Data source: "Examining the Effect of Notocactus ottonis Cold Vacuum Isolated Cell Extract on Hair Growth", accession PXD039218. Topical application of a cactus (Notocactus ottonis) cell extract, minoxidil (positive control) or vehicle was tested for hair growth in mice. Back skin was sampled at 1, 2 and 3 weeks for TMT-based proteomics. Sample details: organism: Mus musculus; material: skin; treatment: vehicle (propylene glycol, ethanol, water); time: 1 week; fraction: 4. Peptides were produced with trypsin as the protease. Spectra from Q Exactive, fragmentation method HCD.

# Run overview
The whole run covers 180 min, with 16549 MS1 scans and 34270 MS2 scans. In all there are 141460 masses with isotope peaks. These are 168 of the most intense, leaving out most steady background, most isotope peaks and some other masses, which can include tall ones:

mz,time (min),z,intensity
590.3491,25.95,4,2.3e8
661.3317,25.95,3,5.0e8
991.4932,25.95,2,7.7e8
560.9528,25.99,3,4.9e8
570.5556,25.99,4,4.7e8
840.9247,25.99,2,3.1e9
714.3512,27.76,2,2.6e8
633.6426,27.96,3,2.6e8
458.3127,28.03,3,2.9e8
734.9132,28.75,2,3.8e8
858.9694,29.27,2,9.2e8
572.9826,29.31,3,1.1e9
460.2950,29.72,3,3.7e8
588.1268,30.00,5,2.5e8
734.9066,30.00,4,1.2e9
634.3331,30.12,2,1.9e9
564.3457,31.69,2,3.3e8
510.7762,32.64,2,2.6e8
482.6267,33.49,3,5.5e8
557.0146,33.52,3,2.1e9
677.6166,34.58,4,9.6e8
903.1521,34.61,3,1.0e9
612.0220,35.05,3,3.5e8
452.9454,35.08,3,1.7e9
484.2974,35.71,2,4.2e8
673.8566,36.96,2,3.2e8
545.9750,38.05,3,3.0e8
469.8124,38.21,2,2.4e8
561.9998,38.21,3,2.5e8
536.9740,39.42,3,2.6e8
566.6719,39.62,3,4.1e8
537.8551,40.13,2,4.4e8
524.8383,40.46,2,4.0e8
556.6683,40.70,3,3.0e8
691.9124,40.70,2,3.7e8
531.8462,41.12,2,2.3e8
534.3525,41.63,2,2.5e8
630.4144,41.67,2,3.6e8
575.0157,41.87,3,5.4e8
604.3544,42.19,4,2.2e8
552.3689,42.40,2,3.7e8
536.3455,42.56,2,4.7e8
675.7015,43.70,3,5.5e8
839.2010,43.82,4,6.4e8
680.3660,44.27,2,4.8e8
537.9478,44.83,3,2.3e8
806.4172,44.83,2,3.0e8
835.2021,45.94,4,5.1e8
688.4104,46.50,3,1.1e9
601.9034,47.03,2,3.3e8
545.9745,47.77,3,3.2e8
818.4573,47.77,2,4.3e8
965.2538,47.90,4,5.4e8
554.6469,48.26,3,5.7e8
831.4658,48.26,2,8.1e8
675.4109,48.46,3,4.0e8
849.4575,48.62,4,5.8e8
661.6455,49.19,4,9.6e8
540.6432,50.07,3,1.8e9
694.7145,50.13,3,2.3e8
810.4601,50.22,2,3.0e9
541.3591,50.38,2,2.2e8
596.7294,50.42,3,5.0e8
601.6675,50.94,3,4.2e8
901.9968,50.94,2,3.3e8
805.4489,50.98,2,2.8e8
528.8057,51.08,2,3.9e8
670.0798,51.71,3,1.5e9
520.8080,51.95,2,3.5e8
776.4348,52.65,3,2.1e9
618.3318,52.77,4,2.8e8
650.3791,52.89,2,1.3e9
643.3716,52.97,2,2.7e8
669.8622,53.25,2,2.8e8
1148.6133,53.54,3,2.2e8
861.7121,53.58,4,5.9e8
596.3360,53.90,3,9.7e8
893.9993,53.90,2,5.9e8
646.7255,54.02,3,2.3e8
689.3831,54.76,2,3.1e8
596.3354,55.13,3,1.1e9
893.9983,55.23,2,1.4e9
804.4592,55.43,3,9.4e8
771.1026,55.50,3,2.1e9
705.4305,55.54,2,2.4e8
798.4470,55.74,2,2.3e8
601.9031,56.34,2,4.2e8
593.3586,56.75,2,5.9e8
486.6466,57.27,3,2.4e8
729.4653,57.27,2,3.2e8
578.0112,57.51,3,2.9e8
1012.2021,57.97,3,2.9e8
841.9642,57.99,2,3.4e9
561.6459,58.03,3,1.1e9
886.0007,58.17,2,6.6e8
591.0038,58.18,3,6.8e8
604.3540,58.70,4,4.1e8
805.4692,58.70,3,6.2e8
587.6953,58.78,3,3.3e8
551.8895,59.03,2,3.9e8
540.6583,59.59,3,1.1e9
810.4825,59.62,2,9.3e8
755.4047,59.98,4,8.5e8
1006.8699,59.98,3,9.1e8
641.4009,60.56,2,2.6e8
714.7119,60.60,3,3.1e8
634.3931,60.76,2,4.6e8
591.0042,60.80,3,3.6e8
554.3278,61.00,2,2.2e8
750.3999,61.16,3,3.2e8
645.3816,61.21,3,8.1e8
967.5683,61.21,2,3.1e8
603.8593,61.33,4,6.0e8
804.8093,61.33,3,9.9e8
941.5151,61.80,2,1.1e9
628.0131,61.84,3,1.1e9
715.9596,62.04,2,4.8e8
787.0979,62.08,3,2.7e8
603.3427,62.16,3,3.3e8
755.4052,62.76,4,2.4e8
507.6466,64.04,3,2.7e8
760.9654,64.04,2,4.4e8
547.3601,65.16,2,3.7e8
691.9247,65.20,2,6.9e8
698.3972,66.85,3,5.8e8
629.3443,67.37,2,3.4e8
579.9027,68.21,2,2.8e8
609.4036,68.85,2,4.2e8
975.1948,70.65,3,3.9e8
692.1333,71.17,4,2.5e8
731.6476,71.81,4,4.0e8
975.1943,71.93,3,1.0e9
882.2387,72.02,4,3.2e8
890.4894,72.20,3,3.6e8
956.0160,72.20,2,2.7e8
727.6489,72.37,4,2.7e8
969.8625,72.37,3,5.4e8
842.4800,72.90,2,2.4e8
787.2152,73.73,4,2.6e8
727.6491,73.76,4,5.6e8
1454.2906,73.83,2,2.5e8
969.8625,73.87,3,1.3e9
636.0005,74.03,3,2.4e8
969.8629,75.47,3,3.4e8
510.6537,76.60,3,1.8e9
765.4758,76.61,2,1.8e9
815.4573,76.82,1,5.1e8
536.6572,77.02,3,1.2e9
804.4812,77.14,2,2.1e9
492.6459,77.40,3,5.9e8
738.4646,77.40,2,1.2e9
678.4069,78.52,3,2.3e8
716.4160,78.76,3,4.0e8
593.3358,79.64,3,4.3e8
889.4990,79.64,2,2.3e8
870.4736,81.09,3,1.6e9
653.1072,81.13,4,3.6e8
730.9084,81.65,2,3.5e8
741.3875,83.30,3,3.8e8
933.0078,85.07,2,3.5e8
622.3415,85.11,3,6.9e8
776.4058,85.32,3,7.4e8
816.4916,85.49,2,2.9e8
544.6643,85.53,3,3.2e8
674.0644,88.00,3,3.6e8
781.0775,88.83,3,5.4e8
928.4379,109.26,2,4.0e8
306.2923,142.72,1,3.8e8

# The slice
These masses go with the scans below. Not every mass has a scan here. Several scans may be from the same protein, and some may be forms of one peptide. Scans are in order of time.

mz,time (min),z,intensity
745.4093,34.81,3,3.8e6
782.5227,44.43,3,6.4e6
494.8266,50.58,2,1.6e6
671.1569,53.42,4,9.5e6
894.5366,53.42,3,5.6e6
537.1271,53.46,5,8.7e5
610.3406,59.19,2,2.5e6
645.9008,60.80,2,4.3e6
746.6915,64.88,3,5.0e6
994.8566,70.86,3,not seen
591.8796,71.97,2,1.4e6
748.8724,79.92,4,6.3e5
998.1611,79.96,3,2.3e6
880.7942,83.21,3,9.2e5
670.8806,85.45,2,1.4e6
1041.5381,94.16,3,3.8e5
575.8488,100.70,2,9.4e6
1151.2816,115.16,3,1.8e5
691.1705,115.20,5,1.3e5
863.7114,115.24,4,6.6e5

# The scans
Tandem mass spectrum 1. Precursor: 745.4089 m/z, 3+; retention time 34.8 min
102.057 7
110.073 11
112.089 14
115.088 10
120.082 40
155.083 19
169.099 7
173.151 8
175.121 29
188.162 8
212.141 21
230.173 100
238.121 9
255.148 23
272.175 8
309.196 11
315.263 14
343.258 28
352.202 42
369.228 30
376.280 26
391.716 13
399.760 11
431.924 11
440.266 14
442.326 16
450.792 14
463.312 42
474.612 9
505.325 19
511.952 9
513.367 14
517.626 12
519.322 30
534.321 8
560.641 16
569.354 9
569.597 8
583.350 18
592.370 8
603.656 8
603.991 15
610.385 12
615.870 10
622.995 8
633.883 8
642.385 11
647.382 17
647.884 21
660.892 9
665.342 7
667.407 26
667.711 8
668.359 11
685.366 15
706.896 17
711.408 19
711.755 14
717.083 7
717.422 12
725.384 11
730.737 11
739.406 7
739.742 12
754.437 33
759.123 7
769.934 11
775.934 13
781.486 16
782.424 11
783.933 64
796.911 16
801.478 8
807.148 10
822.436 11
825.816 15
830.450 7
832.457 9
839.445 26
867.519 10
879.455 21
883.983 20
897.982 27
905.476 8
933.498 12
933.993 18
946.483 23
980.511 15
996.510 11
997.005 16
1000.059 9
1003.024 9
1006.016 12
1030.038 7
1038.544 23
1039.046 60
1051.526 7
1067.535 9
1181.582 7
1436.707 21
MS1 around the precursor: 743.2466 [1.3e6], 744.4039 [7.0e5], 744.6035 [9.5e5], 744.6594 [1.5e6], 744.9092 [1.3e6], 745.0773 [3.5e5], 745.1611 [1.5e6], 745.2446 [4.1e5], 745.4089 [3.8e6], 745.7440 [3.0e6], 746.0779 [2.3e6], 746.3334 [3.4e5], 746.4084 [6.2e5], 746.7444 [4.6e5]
Peak labels: y1 +R 175.121, y2 +P 272.175, y3 +P 369.228, y4 +A 440.266, y6 +PM 668.359, y7 +G 725.384, y8 +P 822.436, y9 +G 879.455, y10 +T 980.511, y11 +S 1067.535, y12 +N 1181.582, y15 +PGT 1436.707, y16(2+) +R 796.911, y19(2+) +VAE 946.483, b1 +[+229.1629]-I 343.258, b2 +V 442.326, b3 +A 513.367, b5(2+) +ER 399.760, b12(2+) 706.896, b14(2+) +PG 783.933, b15(2+) +P 832.457, b16(2+) +M 897.982, b17(2+) +A 933.498, y2-NH3 255.148, y3-NH3 352.202, b5-NH3 781.486, a1 315.263, p-H2O(3+) 739.406, p-NH3(3+) 739.742, E immonium 102.057, R-NH3 immonium 112.089, intact tag 230.173, b17(2+) isotope 933.993
Putative peptide: [+229.1629]-IVAERPGTNSTGPGPMAPPR
Confidence in the match: firm
Not ruled out: none found

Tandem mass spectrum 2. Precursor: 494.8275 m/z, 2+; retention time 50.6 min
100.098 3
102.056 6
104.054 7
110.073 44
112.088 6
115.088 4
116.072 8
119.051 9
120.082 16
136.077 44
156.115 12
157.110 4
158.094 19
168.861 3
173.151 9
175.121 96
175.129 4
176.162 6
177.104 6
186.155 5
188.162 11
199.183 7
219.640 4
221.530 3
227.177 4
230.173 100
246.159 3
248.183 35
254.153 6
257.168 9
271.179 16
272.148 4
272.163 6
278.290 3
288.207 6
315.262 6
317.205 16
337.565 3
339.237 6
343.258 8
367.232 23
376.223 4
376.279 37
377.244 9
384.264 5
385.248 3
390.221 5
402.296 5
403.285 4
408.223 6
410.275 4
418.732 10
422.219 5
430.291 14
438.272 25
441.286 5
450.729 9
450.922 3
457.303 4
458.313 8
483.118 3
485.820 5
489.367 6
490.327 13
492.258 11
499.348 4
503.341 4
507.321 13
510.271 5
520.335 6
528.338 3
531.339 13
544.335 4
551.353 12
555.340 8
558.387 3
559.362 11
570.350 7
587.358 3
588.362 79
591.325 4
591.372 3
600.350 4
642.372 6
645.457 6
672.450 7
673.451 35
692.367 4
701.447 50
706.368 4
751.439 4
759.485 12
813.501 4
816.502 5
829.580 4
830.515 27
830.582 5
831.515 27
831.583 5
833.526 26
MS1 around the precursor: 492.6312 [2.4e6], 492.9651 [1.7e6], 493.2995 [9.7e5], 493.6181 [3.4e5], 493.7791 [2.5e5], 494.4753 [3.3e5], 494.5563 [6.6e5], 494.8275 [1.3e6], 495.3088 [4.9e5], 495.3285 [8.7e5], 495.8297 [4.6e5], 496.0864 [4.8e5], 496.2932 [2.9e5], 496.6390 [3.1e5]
Peak labels: y1 +R 175.121, y2 +I 288.207, y4 +GL 458.313, y5 +T 559.362, y6 +L 672.450, b1 +[+229.1629]-S 317.205, b2 +L 430.291, b3 +T 531.339, b4 +G 588.362, b5 +L 701.447, y1-H2O 157.110, y1-NH3 158.094, y2-NH3 271.179, y3-NH3 384.264, y4-NH3 441.286, b4-H2O 570.350, a2 402.296, a3 503.341, a5 673.451, p-H2O(2+) 485.820, internal LTG-H2O 254.153, internal LTG 272.163, internal LTGL 385.248, R-NH3 immonium 112.088, intact tag 230.173
Putative peptide: [+229.1629]-SLTGLIR
Confidence in the match: firm
Not ruled out: none found

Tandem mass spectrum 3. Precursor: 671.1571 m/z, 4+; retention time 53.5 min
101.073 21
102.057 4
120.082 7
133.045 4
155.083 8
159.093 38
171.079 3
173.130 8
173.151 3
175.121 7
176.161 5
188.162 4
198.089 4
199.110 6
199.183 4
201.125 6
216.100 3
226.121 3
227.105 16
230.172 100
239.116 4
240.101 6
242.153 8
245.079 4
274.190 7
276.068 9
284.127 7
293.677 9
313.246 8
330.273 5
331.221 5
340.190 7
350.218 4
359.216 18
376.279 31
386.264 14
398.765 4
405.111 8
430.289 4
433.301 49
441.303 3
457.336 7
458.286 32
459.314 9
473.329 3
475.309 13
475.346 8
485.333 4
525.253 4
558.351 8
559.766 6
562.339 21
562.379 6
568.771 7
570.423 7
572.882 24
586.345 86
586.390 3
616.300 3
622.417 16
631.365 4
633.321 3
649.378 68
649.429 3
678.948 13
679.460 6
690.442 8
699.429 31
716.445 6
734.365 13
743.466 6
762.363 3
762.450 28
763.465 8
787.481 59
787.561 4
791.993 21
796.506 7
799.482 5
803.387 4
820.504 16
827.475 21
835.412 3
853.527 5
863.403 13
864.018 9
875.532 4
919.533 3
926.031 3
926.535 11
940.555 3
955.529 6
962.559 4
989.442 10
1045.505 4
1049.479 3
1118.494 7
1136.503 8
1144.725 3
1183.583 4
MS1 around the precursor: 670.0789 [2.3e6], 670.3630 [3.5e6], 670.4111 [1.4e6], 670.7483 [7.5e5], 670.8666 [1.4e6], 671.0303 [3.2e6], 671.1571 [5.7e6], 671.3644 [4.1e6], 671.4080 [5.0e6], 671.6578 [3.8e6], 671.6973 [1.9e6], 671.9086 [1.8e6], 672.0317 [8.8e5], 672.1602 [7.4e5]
Peak labels: y1 +K[+229.1629] 376.279, y2 +V 475.346, y3 +S 562.379, y5 +GA 690.442, y6 +P 787.481, y7 +K[+229.1629] 1144.725, y7(2+) 572.882, y8(2+) +V 622.417, y9(2+) +L 678.948, y10(2+) +E 743.466, y11(2+) +P 791.993, y12(2+) +G 820.504, y13(2+) +S 864.018, b1 +[+229.1629]-E 359.216, b2 +V 458.286, b3 +Q 586.345, b4 +L 699.429, b5 +Q 827.475, b6 +Q 955.529, y2-H2O 457.336, y14-NH3(2+) 919.533, a1 331.221, a2 430.289, a3 558.351, internal GAS-H2O 198.089, internal GAS 216.100, internal PGA 226.121, internal GPE 284.127, internal PEL 340.190, internal LVK[+229.1629] 570.423, intact tag 230.172
Putative peptide: [+229.1629]-EVQLQQSGPELVK[+229.1629]PGASVK[+229.1629]
Confidence in the match: firm
Not ruled out: none found

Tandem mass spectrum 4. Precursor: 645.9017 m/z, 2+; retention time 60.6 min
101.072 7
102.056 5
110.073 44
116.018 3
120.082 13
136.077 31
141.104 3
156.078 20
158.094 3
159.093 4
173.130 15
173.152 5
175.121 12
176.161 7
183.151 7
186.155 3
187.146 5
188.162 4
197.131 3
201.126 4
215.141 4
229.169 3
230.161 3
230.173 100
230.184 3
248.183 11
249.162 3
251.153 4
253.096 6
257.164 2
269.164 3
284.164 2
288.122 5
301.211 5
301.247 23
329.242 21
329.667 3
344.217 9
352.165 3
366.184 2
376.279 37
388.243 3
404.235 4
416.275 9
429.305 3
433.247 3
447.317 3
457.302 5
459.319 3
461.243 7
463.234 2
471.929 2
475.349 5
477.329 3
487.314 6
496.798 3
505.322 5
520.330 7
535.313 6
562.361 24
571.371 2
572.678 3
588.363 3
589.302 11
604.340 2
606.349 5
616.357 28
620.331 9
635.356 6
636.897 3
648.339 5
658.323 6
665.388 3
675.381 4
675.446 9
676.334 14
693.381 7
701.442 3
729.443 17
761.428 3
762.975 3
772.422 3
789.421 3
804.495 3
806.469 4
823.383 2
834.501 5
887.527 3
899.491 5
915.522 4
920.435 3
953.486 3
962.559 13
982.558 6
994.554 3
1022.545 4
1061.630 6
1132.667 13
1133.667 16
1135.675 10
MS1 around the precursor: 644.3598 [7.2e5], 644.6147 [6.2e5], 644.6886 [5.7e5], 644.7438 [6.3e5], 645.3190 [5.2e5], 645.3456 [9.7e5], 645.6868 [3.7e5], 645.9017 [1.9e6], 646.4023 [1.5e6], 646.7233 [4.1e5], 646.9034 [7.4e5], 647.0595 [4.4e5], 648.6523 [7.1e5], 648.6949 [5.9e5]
Peak labels: y1 +K[+229.1629] 376.279, y2 +W 562.361, y3 +I 675.446, y4 +E 804.495, y6 +SA 962.559, b1 +[+229.1629]-V 329.242, b2 +S 416.275, b3 +A 487.314, b4 +E 616.357, b5 +I 729.443, b6 +W 915.522, a1 301.247, a3 459.319, a4 588.363, a5 701.442, a6 887.527, p-H2O(2+) 636.897, internal SAE 288.122, E immonium 102.056, W immonium 159.093, intact tag 230.173
Putative peptide: [+229.1629]-VSAEIWK[+229.1629]
Confidence in the match: good
Not ruled out: [+229.1629]-VSAELWK[+229.1629] (speculative)
The sequence fits with Ile and with Leu.

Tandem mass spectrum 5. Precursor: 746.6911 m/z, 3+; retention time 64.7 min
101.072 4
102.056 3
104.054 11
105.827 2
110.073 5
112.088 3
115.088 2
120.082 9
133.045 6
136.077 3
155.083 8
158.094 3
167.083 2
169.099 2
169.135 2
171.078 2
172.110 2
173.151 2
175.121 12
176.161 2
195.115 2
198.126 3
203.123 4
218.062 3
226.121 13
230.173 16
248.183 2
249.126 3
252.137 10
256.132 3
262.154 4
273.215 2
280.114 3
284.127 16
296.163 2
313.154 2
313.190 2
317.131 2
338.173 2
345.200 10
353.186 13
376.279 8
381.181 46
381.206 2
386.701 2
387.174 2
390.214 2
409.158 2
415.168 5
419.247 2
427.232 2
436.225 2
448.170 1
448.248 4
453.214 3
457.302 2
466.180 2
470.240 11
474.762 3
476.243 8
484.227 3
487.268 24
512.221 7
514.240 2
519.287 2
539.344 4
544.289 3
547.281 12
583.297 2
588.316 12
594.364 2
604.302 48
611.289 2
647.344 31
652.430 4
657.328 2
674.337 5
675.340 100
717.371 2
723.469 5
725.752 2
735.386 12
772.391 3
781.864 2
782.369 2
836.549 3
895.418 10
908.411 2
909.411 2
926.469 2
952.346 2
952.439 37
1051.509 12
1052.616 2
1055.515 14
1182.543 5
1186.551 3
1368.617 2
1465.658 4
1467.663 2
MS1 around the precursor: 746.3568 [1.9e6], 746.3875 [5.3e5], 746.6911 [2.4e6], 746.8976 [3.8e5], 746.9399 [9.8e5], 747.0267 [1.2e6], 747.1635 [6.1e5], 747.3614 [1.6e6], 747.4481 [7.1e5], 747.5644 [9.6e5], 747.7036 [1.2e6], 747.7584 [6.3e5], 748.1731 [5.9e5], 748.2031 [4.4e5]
Peak labels: y1 +R 175.121, y2 +S 262.154, y3 +Q 390.214, y4 +P 487.268, y5 +T 588.316, y6 +F 735.386, y7 +C[+57.0215] 895.418, y8 +G 952.439, y9 +V 1051.509, y10 +M 1182.543, y12 +GE 1368.617, y13 +P 1465.658, y14(2+) +P 781.864, b1 +[+229.1629]-D 345.200, b2 +M 476.243, b3 +A 547.281, b4 +G 604.302, b5 +A 675.340, b6 +P 772.391, b8 +PG 926.469, b9 +E 1055.515, b10 +M 1186.551, y1-NH3 158.094, y4-NH3 470.240, y6-H2O 717.371, b5-H2O 657.328, a2 448.248, a3 519.287, a5 647.344, internal PG 155.083, internal AP 169.099, internal PP 195.115, internal PQ-CO 198.126, internal GC[+57.0215] 218.062, internal PQ 226.121, internal FT 249.126, internal PPG 252.137, internal PGE 284.127, internal PQS 313.154, internal VGC[+57.0215] 317.131, internal PPGE 381.181, internal C[+57.0215]FT 409.158, internal PGEM 415.168, internal MVGC[+57.0215] 448.170, internal GC[+57.0215]FT 466.180, internal PPGEM 512.221, internal PGEMV 514.240, internal PPGEMV 611.289, Q immonium 101.072, E immonium 102.056, M immonium 104.054, R-NH3 immonium 112.088, F immonium 120.082, C(cam) immonium 133.045, intact tag 230.173, y14(2+) isotope 782.369
Putative peptide: [+229.1629]-DMAGAPPGEMVGC[+57.0215]FTPQSR via the M+1 peak
Confidence in the match: firm
Not ruled out: none found

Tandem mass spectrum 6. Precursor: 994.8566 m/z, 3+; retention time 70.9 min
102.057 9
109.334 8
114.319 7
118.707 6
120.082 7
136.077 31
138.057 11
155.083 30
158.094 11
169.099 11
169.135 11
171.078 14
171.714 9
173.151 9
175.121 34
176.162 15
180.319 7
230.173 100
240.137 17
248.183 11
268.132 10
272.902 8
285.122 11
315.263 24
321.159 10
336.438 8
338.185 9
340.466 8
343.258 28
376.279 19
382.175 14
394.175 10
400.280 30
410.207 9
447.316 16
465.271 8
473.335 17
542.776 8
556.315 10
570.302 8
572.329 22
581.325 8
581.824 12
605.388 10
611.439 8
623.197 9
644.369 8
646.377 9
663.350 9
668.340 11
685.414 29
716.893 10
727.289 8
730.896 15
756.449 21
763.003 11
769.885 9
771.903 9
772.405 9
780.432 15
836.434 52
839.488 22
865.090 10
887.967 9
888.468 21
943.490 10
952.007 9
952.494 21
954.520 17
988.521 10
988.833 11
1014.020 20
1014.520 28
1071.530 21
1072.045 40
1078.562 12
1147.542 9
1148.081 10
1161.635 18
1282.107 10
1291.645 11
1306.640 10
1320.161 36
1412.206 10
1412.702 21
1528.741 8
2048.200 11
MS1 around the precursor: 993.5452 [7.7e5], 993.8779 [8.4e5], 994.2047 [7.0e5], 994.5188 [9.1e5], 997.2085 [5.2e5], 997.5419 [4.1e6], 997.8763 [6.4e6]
Peak labels: y1 +R 175.121, y2 +Y 338.185, y6 668.340, y8 +PA 836.434, y10 +LE 1078.562, y18(2+) 1014.020, y19(2+) +D 1071.530, b1 +[+229.1629]-L 343.258, b2 +G 400.280, b7 839.488, b8 +D 954.520, b15(2+) 887.967, b16(2+) +Q 952.007, y1-NH3 158.094, y2-NH3 321.159, y8-NH3(2+) 410.207, b16-NH3(2+) 943.490, a1 315.263, p-NH3(3+) 988.521, internal PAA 240.137, E immonium 102.057, Y immonium 136.077, intact tag 230.173, b15(2+) isotope 888.468, y18(2+) isotope 1014.520
Putative peptide: [+229.1629]-LGPGGLDDRYSVVSEQLEPAAASTYR via the M+2 peak
Confidence in the match: good
Not ruled out: none found

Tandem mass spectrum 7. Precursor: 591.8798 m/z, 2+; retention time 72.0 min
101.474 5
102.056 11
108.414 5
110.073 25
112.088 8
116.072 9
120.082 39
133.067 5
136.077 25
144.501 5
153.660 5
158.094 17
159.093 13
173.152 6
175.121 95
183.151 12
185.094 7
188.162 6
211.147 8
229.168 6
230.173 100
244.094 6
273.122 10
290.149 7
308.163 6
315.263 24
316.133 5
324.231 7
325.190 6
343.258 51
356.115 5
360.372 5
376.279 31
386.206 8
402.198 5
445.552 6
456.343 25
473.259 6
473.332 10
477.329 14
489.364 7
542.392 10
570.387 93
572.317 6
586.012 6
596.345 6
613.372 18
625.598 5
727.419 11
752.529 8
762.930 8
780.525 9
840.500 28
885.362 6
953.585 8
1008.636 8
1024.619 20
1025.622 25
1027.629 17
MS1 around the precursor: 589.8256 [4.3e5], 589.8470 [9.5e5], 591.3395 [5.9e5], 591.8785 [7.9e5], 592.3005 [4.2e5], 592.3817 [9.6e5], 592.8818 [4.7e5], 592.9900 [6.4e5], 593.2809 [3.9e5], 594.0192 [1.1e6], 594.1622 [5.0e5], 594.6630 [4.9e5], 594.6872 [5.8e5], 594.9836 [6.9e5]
Peak labels: y1 +R 175.121, y2 +D 290.149, y5 +PLL 613.372, y6 +N 727.419, y7 +L 840.500, b1 +[+229.1629]-I 343.258, b2 +L 456.343, b3 +N 570.387, b5 +PL 780.525, b7 +LD 1008.636, y1-NH3 158.094, y2-NH3 273.122, y3-NH3 386.206, y5-NH3 596.345, a1 315.263, a3 542.392, a5 752.529, internal PL-CO 183.151, internal PL 211.147, internal PLL 324.231, internal LNP 325.190, R-NH3 immonium 112.088, intact tag 230.173
Putative peptide: [+229.1629]-ILNPLLDR
Confidence in the match: firm
Not ruled out: none found

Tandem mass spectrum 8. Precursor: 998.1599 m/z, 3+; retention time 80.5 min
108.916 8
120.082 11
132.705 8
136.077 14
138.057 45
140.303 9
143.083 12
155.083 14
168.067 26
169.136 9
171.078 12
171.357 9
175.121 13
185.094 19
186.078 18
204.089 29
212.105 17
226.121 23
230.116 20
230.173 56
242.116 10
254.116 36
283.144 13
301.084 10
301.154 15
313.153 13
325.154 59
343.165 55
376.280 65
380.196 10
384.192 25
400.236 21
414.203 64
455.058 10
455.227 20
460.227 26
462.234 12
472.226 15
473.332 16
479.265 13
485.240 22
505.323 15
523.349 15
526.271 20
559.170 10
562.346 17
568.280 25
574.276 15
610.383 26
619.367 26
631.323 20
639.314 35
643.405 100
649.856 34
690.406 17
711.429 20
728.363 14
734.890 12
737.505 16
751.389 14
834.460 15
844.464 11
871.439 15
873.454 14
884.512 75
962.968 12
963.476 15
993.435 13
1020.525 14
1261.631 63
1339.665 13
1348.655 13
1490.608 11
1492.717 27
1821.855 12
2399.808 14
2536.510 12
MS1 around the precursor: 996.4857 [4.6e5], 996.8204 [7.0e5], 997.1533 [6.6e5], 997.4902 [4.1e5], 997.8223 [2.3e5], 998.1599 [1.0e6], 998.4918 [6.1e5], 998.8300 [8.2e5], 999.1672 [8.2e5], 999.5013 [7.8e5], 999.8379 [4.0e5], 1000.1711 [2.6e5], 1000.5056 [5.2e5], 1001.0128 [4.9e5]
Peak labels: y1 +K[+229.1629] 376.280, y2 +E 505.323, y3 +G 562.346, y4 +G 619.367, y5 +A 690.406, y7 +GS 834.460, y9 +GE 1020.525, y12 +PGS 1261.631, y12(2+) 631.323, y13 +S 1348.655, y15 +SG 1492.717, b2 +[+42.0106]-AA 185.094, b4 +SA 343.165, b5 +A 414.203, b6 +A 485.240, b9 +TAA 728.363, y11-NH3(2+) 574.276, b3-H2O 254.116, b4-H2O 325.154, b7-H2O 568.280, b8-H2O 639.314, internal ASA-H2O 212.105, internal ASA 230.116, internal GSP 242.116, internal ASAA 301.154, intact tag 230.173
Putative peptide: [+42.0106]-AASAAATAAASAATAASAASGSPGSGEGSAGGEK[+229.1629]
Confidence in the match: good
Not ruled out: none found

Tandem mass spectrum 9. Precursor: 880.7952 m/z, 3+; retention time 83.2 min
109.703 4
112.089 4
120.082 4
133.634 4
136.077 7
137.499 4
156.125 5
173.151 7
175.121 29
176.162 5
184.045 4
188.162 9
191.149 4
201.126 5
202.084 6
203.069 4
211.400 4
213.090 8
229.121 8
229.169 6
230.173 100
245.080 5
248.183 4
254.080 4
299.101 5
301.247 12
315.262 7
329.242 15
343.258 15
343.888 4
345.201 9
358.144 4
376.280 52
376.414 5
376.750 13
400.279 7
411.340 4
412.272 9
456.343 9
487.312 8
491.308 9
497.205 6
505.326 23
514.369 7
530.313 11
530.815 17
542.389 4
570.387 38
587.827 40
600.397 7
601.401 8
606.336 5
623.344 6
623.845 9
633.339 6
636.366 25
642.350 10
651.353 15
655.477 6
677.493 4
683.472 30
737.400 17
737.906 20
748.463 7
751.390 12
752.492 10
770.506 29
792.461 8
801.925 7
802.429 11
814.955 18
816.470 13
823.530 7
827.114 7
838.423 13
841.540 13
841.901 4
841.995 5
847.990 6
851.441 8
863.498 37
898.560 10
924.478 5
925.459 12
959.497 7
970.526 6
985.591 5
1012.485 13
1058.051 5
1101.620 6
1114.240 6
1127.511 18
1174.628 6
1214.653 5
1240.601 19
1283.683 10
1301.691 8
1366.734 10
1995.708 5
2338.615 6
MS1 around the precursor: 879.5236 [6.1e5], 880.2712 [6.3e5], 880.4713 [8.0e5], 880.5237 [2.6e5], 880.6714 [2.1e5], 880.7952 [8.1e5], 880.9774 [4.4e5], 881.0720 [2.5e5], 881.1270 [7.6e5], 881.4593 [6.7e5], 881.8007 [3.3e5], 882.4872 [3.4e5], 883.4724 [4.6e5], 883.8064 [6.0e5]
Peak labels: y1 +K[+229.1629] 376.280, y2 +E 505.326, y3 +M 636.366, y4 +D 751.390, y5 +S 838.423, y6 +S 925.459, y7 +S 1012.485, y8 +D 1127.511, y9 +L 1240.601, b1 +[+229.1629]-L 343.258, b2 +L 456.343, b3 +N 570.387, b4 +I 683.472, b5 +S 770.506, b6 +A 841.540, b7 +G 898.560, b8 +S 985.591, b10 +DN 1214.653, b11 +S 1301.691, y2-H2O 487.312, b5-H2O 752.492, b6-H2O 823.530, b11-H2O 1283.683, a1 315.262, a3 542.389, a4 655.477, intact tag 230.173
Putative peptide: [+229.1629]-LLNISAGSDNSVLDSSSDMEK[+229.1629]
Confidence in the match: firm
Not ruled out: none found

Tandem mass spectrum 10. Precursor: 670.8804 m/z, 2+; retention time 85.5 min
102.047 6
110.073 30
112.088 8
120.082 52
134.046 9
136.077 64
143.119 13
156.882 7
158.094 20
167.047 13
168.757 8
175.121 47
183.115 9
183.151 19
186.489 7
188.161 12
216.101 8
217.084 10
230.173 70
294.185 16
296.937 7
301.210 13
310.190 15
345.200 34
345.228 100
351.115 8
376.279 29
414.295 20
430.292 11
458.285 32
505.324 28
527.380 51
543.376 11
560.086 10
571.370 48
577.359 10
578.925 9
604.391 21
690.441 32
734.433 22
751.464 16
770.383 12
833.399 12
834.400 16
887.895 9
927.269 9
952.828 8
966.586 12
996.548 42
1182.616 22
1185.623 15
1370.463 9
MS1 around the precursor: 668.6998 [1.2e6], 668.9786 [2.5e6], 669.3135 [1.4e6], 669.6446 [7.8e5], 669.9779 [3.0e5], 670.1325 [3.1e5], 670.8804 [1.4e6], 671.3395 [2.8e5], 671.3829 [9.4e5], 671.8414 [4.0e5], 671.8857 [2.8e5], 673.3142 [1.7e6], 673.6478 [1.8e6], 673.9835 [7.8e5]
Peak labels: y1 +R 175.121, y3 +GL 345.228, y6 +YFD 770.383, b1 +[+229.1629]-D 345.200, b2 +L 458.285, b3 +L 571.370, b4 +Y 734.433, y1-NH3 158.094, a2 430.292, a3 543.376, R-NH3 immonium 112.088, F immonium 120.082, Y immonium 136.077, intact tag 230.173
Putative peptide: [+229.1629]-DLLYFDGLR
Confidence in the match: firm
Not ruled out: none found

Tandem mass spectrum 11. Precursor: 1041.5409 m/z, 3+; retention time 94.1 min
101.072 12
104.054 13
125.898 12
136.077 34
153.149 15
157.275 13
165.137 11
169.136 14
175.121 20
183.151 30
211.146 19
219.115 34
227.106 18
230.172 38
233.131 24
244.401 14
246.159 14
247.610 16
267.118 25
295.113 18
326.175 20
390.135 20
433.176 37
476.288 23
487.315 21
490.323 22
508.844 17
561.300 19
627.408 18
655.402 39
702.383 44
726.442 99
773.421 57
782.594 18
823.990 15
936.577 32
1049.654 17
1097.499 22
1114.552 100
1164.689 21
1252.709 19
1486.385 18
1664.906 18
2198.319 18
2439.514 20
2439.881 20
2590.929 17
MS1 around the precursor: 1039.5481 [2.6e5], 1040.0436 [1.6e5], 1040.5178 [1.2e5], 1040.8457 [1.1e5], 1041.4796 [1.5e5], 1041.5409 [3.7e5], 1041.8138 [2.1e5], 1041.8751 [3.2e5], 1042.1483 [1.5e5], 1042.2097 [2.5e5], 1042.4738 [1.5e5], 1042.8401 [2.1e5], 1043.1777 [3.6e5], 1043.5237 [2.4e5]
Peak labels: y1 +R 175.121, y4 +SIT 476.288, y6 +PE 702.383, y7 +A 773.421, y10 +PED 1114.552, b3 +[+229.1629]-SLG 487.315, b5 +PA 655.402, b6 +A 726.442, b8 +PI 936.577, b9 +I 1049.654, b10 +D 1164.689, a5 627.408, internal PI-CO 183.151, internal PI 211.146, internal PE 227.106, internal DPI 326.175, internal PYGD 433.176, Y immonium 136.077, intact tag 230.172
Putative peptide: [+229.1629]-SLGPAAPIIDSPYGDPIDPEDAPESITR
Confidence in the match: good
Not ruled out: none found

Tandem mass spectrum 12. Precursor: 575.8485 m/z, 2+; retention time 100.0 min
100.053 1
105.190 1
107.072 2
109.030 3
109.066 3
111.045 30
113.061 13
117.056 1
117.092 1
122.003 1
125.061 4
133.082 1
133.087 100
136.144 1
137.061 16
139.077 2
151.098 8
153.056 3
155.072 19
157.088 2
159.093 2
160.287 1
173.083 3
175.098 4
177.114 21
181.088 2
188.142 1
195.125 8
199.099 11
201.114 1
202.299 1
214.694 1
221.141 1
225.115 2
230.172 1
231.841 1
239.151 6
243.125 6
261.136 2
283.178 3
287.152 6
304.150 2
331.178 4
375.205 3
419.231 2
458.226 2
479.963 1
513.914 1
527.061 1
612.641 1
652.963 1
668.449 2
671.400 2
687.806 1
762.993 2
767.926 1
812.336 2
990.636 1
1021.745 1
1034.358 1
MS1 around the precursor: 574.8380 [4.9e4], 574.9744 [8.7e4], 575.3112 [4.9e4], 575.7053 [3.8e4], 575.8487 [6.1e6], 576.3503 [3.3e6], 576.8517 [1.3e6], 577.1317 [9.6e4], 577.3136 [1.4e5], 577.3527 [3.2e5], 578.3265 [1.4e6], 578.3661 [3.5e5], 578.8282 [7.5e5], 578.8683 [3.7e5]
Peak labels: no assignments
Putative peptide: not identified

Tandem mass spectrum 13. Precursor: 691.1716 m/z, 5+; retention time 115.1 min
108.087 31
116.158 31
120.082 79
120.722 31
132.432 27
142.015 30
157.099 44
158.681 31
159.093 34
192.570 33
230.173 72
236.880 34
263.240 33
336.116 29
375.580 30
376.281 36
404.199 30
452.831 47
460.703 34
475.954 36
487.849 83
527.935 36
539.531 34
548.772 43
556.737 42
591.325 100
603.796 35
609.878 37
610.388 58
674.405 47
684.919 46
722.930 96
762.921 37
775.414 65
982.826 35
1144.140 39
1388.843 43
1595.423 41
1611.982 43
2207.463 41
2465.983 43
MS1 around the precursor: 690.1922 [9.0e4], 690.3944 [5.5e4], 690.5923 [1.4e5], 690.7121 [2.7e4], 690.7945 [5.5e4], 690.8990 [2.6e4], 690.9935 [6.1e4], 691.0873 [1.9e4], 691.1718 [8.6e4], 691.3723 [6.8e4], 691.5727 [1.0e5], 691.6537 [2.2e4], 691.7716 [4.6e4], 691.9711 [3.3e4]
Peak labels: y1 +K[+229.1629] 376.281, y5(2+) 487.849, y7(2+) +DE 609.878, y8(2+) +E 674.405, y9(2+) +P 722.930, b3 +[+229.1629]-MVM 591.325, b5 +PS 775.414, F immonium 120.082, W immonium 159.093, intact tag 230.173
Putative peptide: [+229.1629]-MVMPSWFDLMGLSPDAPEDEAGIK[+229.1629]K[+229.1629]
Confidence in the match: good
Not ruled out: none found

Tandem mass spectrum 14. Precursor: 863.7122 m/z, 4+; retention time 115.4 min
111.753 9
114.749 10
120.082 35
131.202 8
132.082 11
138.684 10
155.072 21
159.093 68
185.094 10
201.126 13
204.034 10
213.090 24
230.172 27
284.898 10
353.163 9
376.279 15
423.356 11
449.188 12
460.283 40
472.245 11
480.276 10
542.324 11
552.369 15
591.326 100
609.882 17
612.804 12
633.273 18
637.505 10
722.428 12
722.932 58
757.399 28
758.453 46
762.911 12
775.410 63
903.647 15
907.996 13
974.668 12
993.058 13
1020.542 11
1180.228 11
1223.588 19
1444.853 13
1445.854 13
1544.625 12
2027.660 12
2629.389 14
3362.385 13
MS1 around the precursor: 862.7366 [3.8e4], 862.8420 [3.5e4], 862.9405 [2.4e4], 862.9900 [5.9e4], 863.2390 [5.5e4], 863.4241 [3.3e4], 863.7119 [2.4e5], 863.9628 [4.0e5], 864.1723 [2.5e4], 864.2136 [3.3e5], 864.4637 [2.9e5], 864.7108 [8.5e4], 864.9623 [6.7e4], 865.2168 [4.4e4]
Same neutral mass as scan 13, at another charge and at about the same time. The peaks in common include scan 13's b3, b5, y1, y7(2+) and y9(2+).
Peak labels: y1 +K[+229.1629] 376.279, y4 +GIK[+229.1629] 903.647, y6(2+) +EA 552.369, y7(2+) +D 609.882, y9 +PE 1444.853, y9(2+) 722.932, y10(2+) +A 758.453, y15(2+) 993.058, b2 +[+229.1629]-MV 460.283, b3 +M 591.326, b5 +PS 775.410, b8 +WFD 1223.588, b5-H2O 757.399, internal PS 185.094, internal LS 201.126, internal PD 213.090, internal WFD 449.188, internal PSWFD 633.273, F immonium 120.082, W immonium 159.093, intact tag 230.172, y9 isotope 1445.854
Putative peptide: [+229.1629]-MVMPSWFDLMGLSPDAPEDEAGIK[+229.1629]K[+229.1629]
Confidence in the match: firm
Not ruled out: none found

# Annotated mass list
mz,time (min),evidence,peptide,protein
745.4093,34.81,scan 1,[+229.1629]-IVAERPGTNSTGPGPMAPPR,Trim28
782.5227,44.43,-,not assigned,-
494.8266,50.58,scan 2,[+229.1629]-SLTGLIR,Pkp3
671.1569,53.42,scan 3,[+229.1629]-EVQLQQSGPELVK[+229.1629]PGASVK[+229.1629],Igh (or a close relative)
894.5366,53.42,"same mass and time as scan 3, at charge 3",[+229.1629]-EVQLQQSGPELVK[+229.1629]PGASVK[+229.1629],Igh (or a close relative)
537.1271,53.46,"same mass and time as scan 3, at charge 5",[+229.1629]-EVQLQQSGPELVK[+229.1629]PGASVK[+229.1629],Igh (or a close relative)
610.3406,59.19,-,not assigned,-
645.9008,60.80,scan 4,[+229.1629]-VSAEIWK[+229.1629],Igh
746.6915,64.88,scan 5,[+229.1629]-DMAGAPPGEMVGC[+57.0215]FTPQSR via the M+1 peak,Pkp3
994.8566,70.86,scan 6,[+229.1629]-LGPGGLDDRYSVVSEQLEPAAASTYR via the M+2 peak,Pkp3
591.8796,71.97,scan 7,[+229.1629]-ILNPLLDR,Pkp3
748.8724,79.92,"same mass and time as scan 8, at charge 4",[+42.0106]-AASAAATAAASAATAASAASGSPGSGEGSAGGEK[+229.1629],Trim28
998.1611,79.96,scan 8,[+42.0106]-AASAAATAAASAATAASAASGSPGSGEGSAGGEK[+229.1629],Trim28
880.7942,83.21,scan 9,[+229.1629]-LLNISAGSDNSVLDSSSDMEK[+229.1629],Crybg1
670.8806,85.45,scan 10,[+229.1629]-DLLYFDGLR,Pkp3
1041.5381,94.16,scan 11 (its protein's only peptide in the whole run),[+229.1629]-SLGPAAPIIDSPYGDPIDPEDAPESITR,Cstf2t (rests on one peptide)
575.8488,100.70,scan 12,not assigned,-
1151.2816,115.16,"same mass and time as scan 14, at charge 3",[+229.1629]-MVMPSWFDLMGLSPDAPEDEAGIK[+229.1629]K[+229.1629],Lypla2
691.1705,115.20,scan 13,[+229.1629]-MVMPSWFDLMGLSPDAPEDEAGIK[+229.1629]K[+229.1629],Lypla2
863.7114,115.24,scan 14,[+229.1629]-MVMPSWFDLMGLSPDAPEDEAGIK[+229.1629]K[+229.1629],Lypla2

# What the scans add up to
- Scans 1 and 8: 2 peptides of Transcription intermediary factor 1-beta (Trim28, Q62318, Mus musculus). These scans cover residues 2-35 and 409-428 of its 834 residues.
- Scans 2, 5, 6, 7 and 10: 5 peptides of Plakophilin-3 (Pkp3, Q9QY23, Mus musculus). These scans cover residues 186-211, 557-575, 656-663, 674-680 and 738-746 of its 797 residues.
- Scans 3 and 4: 2 peptides of Igh protein (Igh, Q91WR1, Mus musculus). These scans cover residues 20-38 and 435-441 of its 488 residues. 1 of the peptides could also come from a close relative.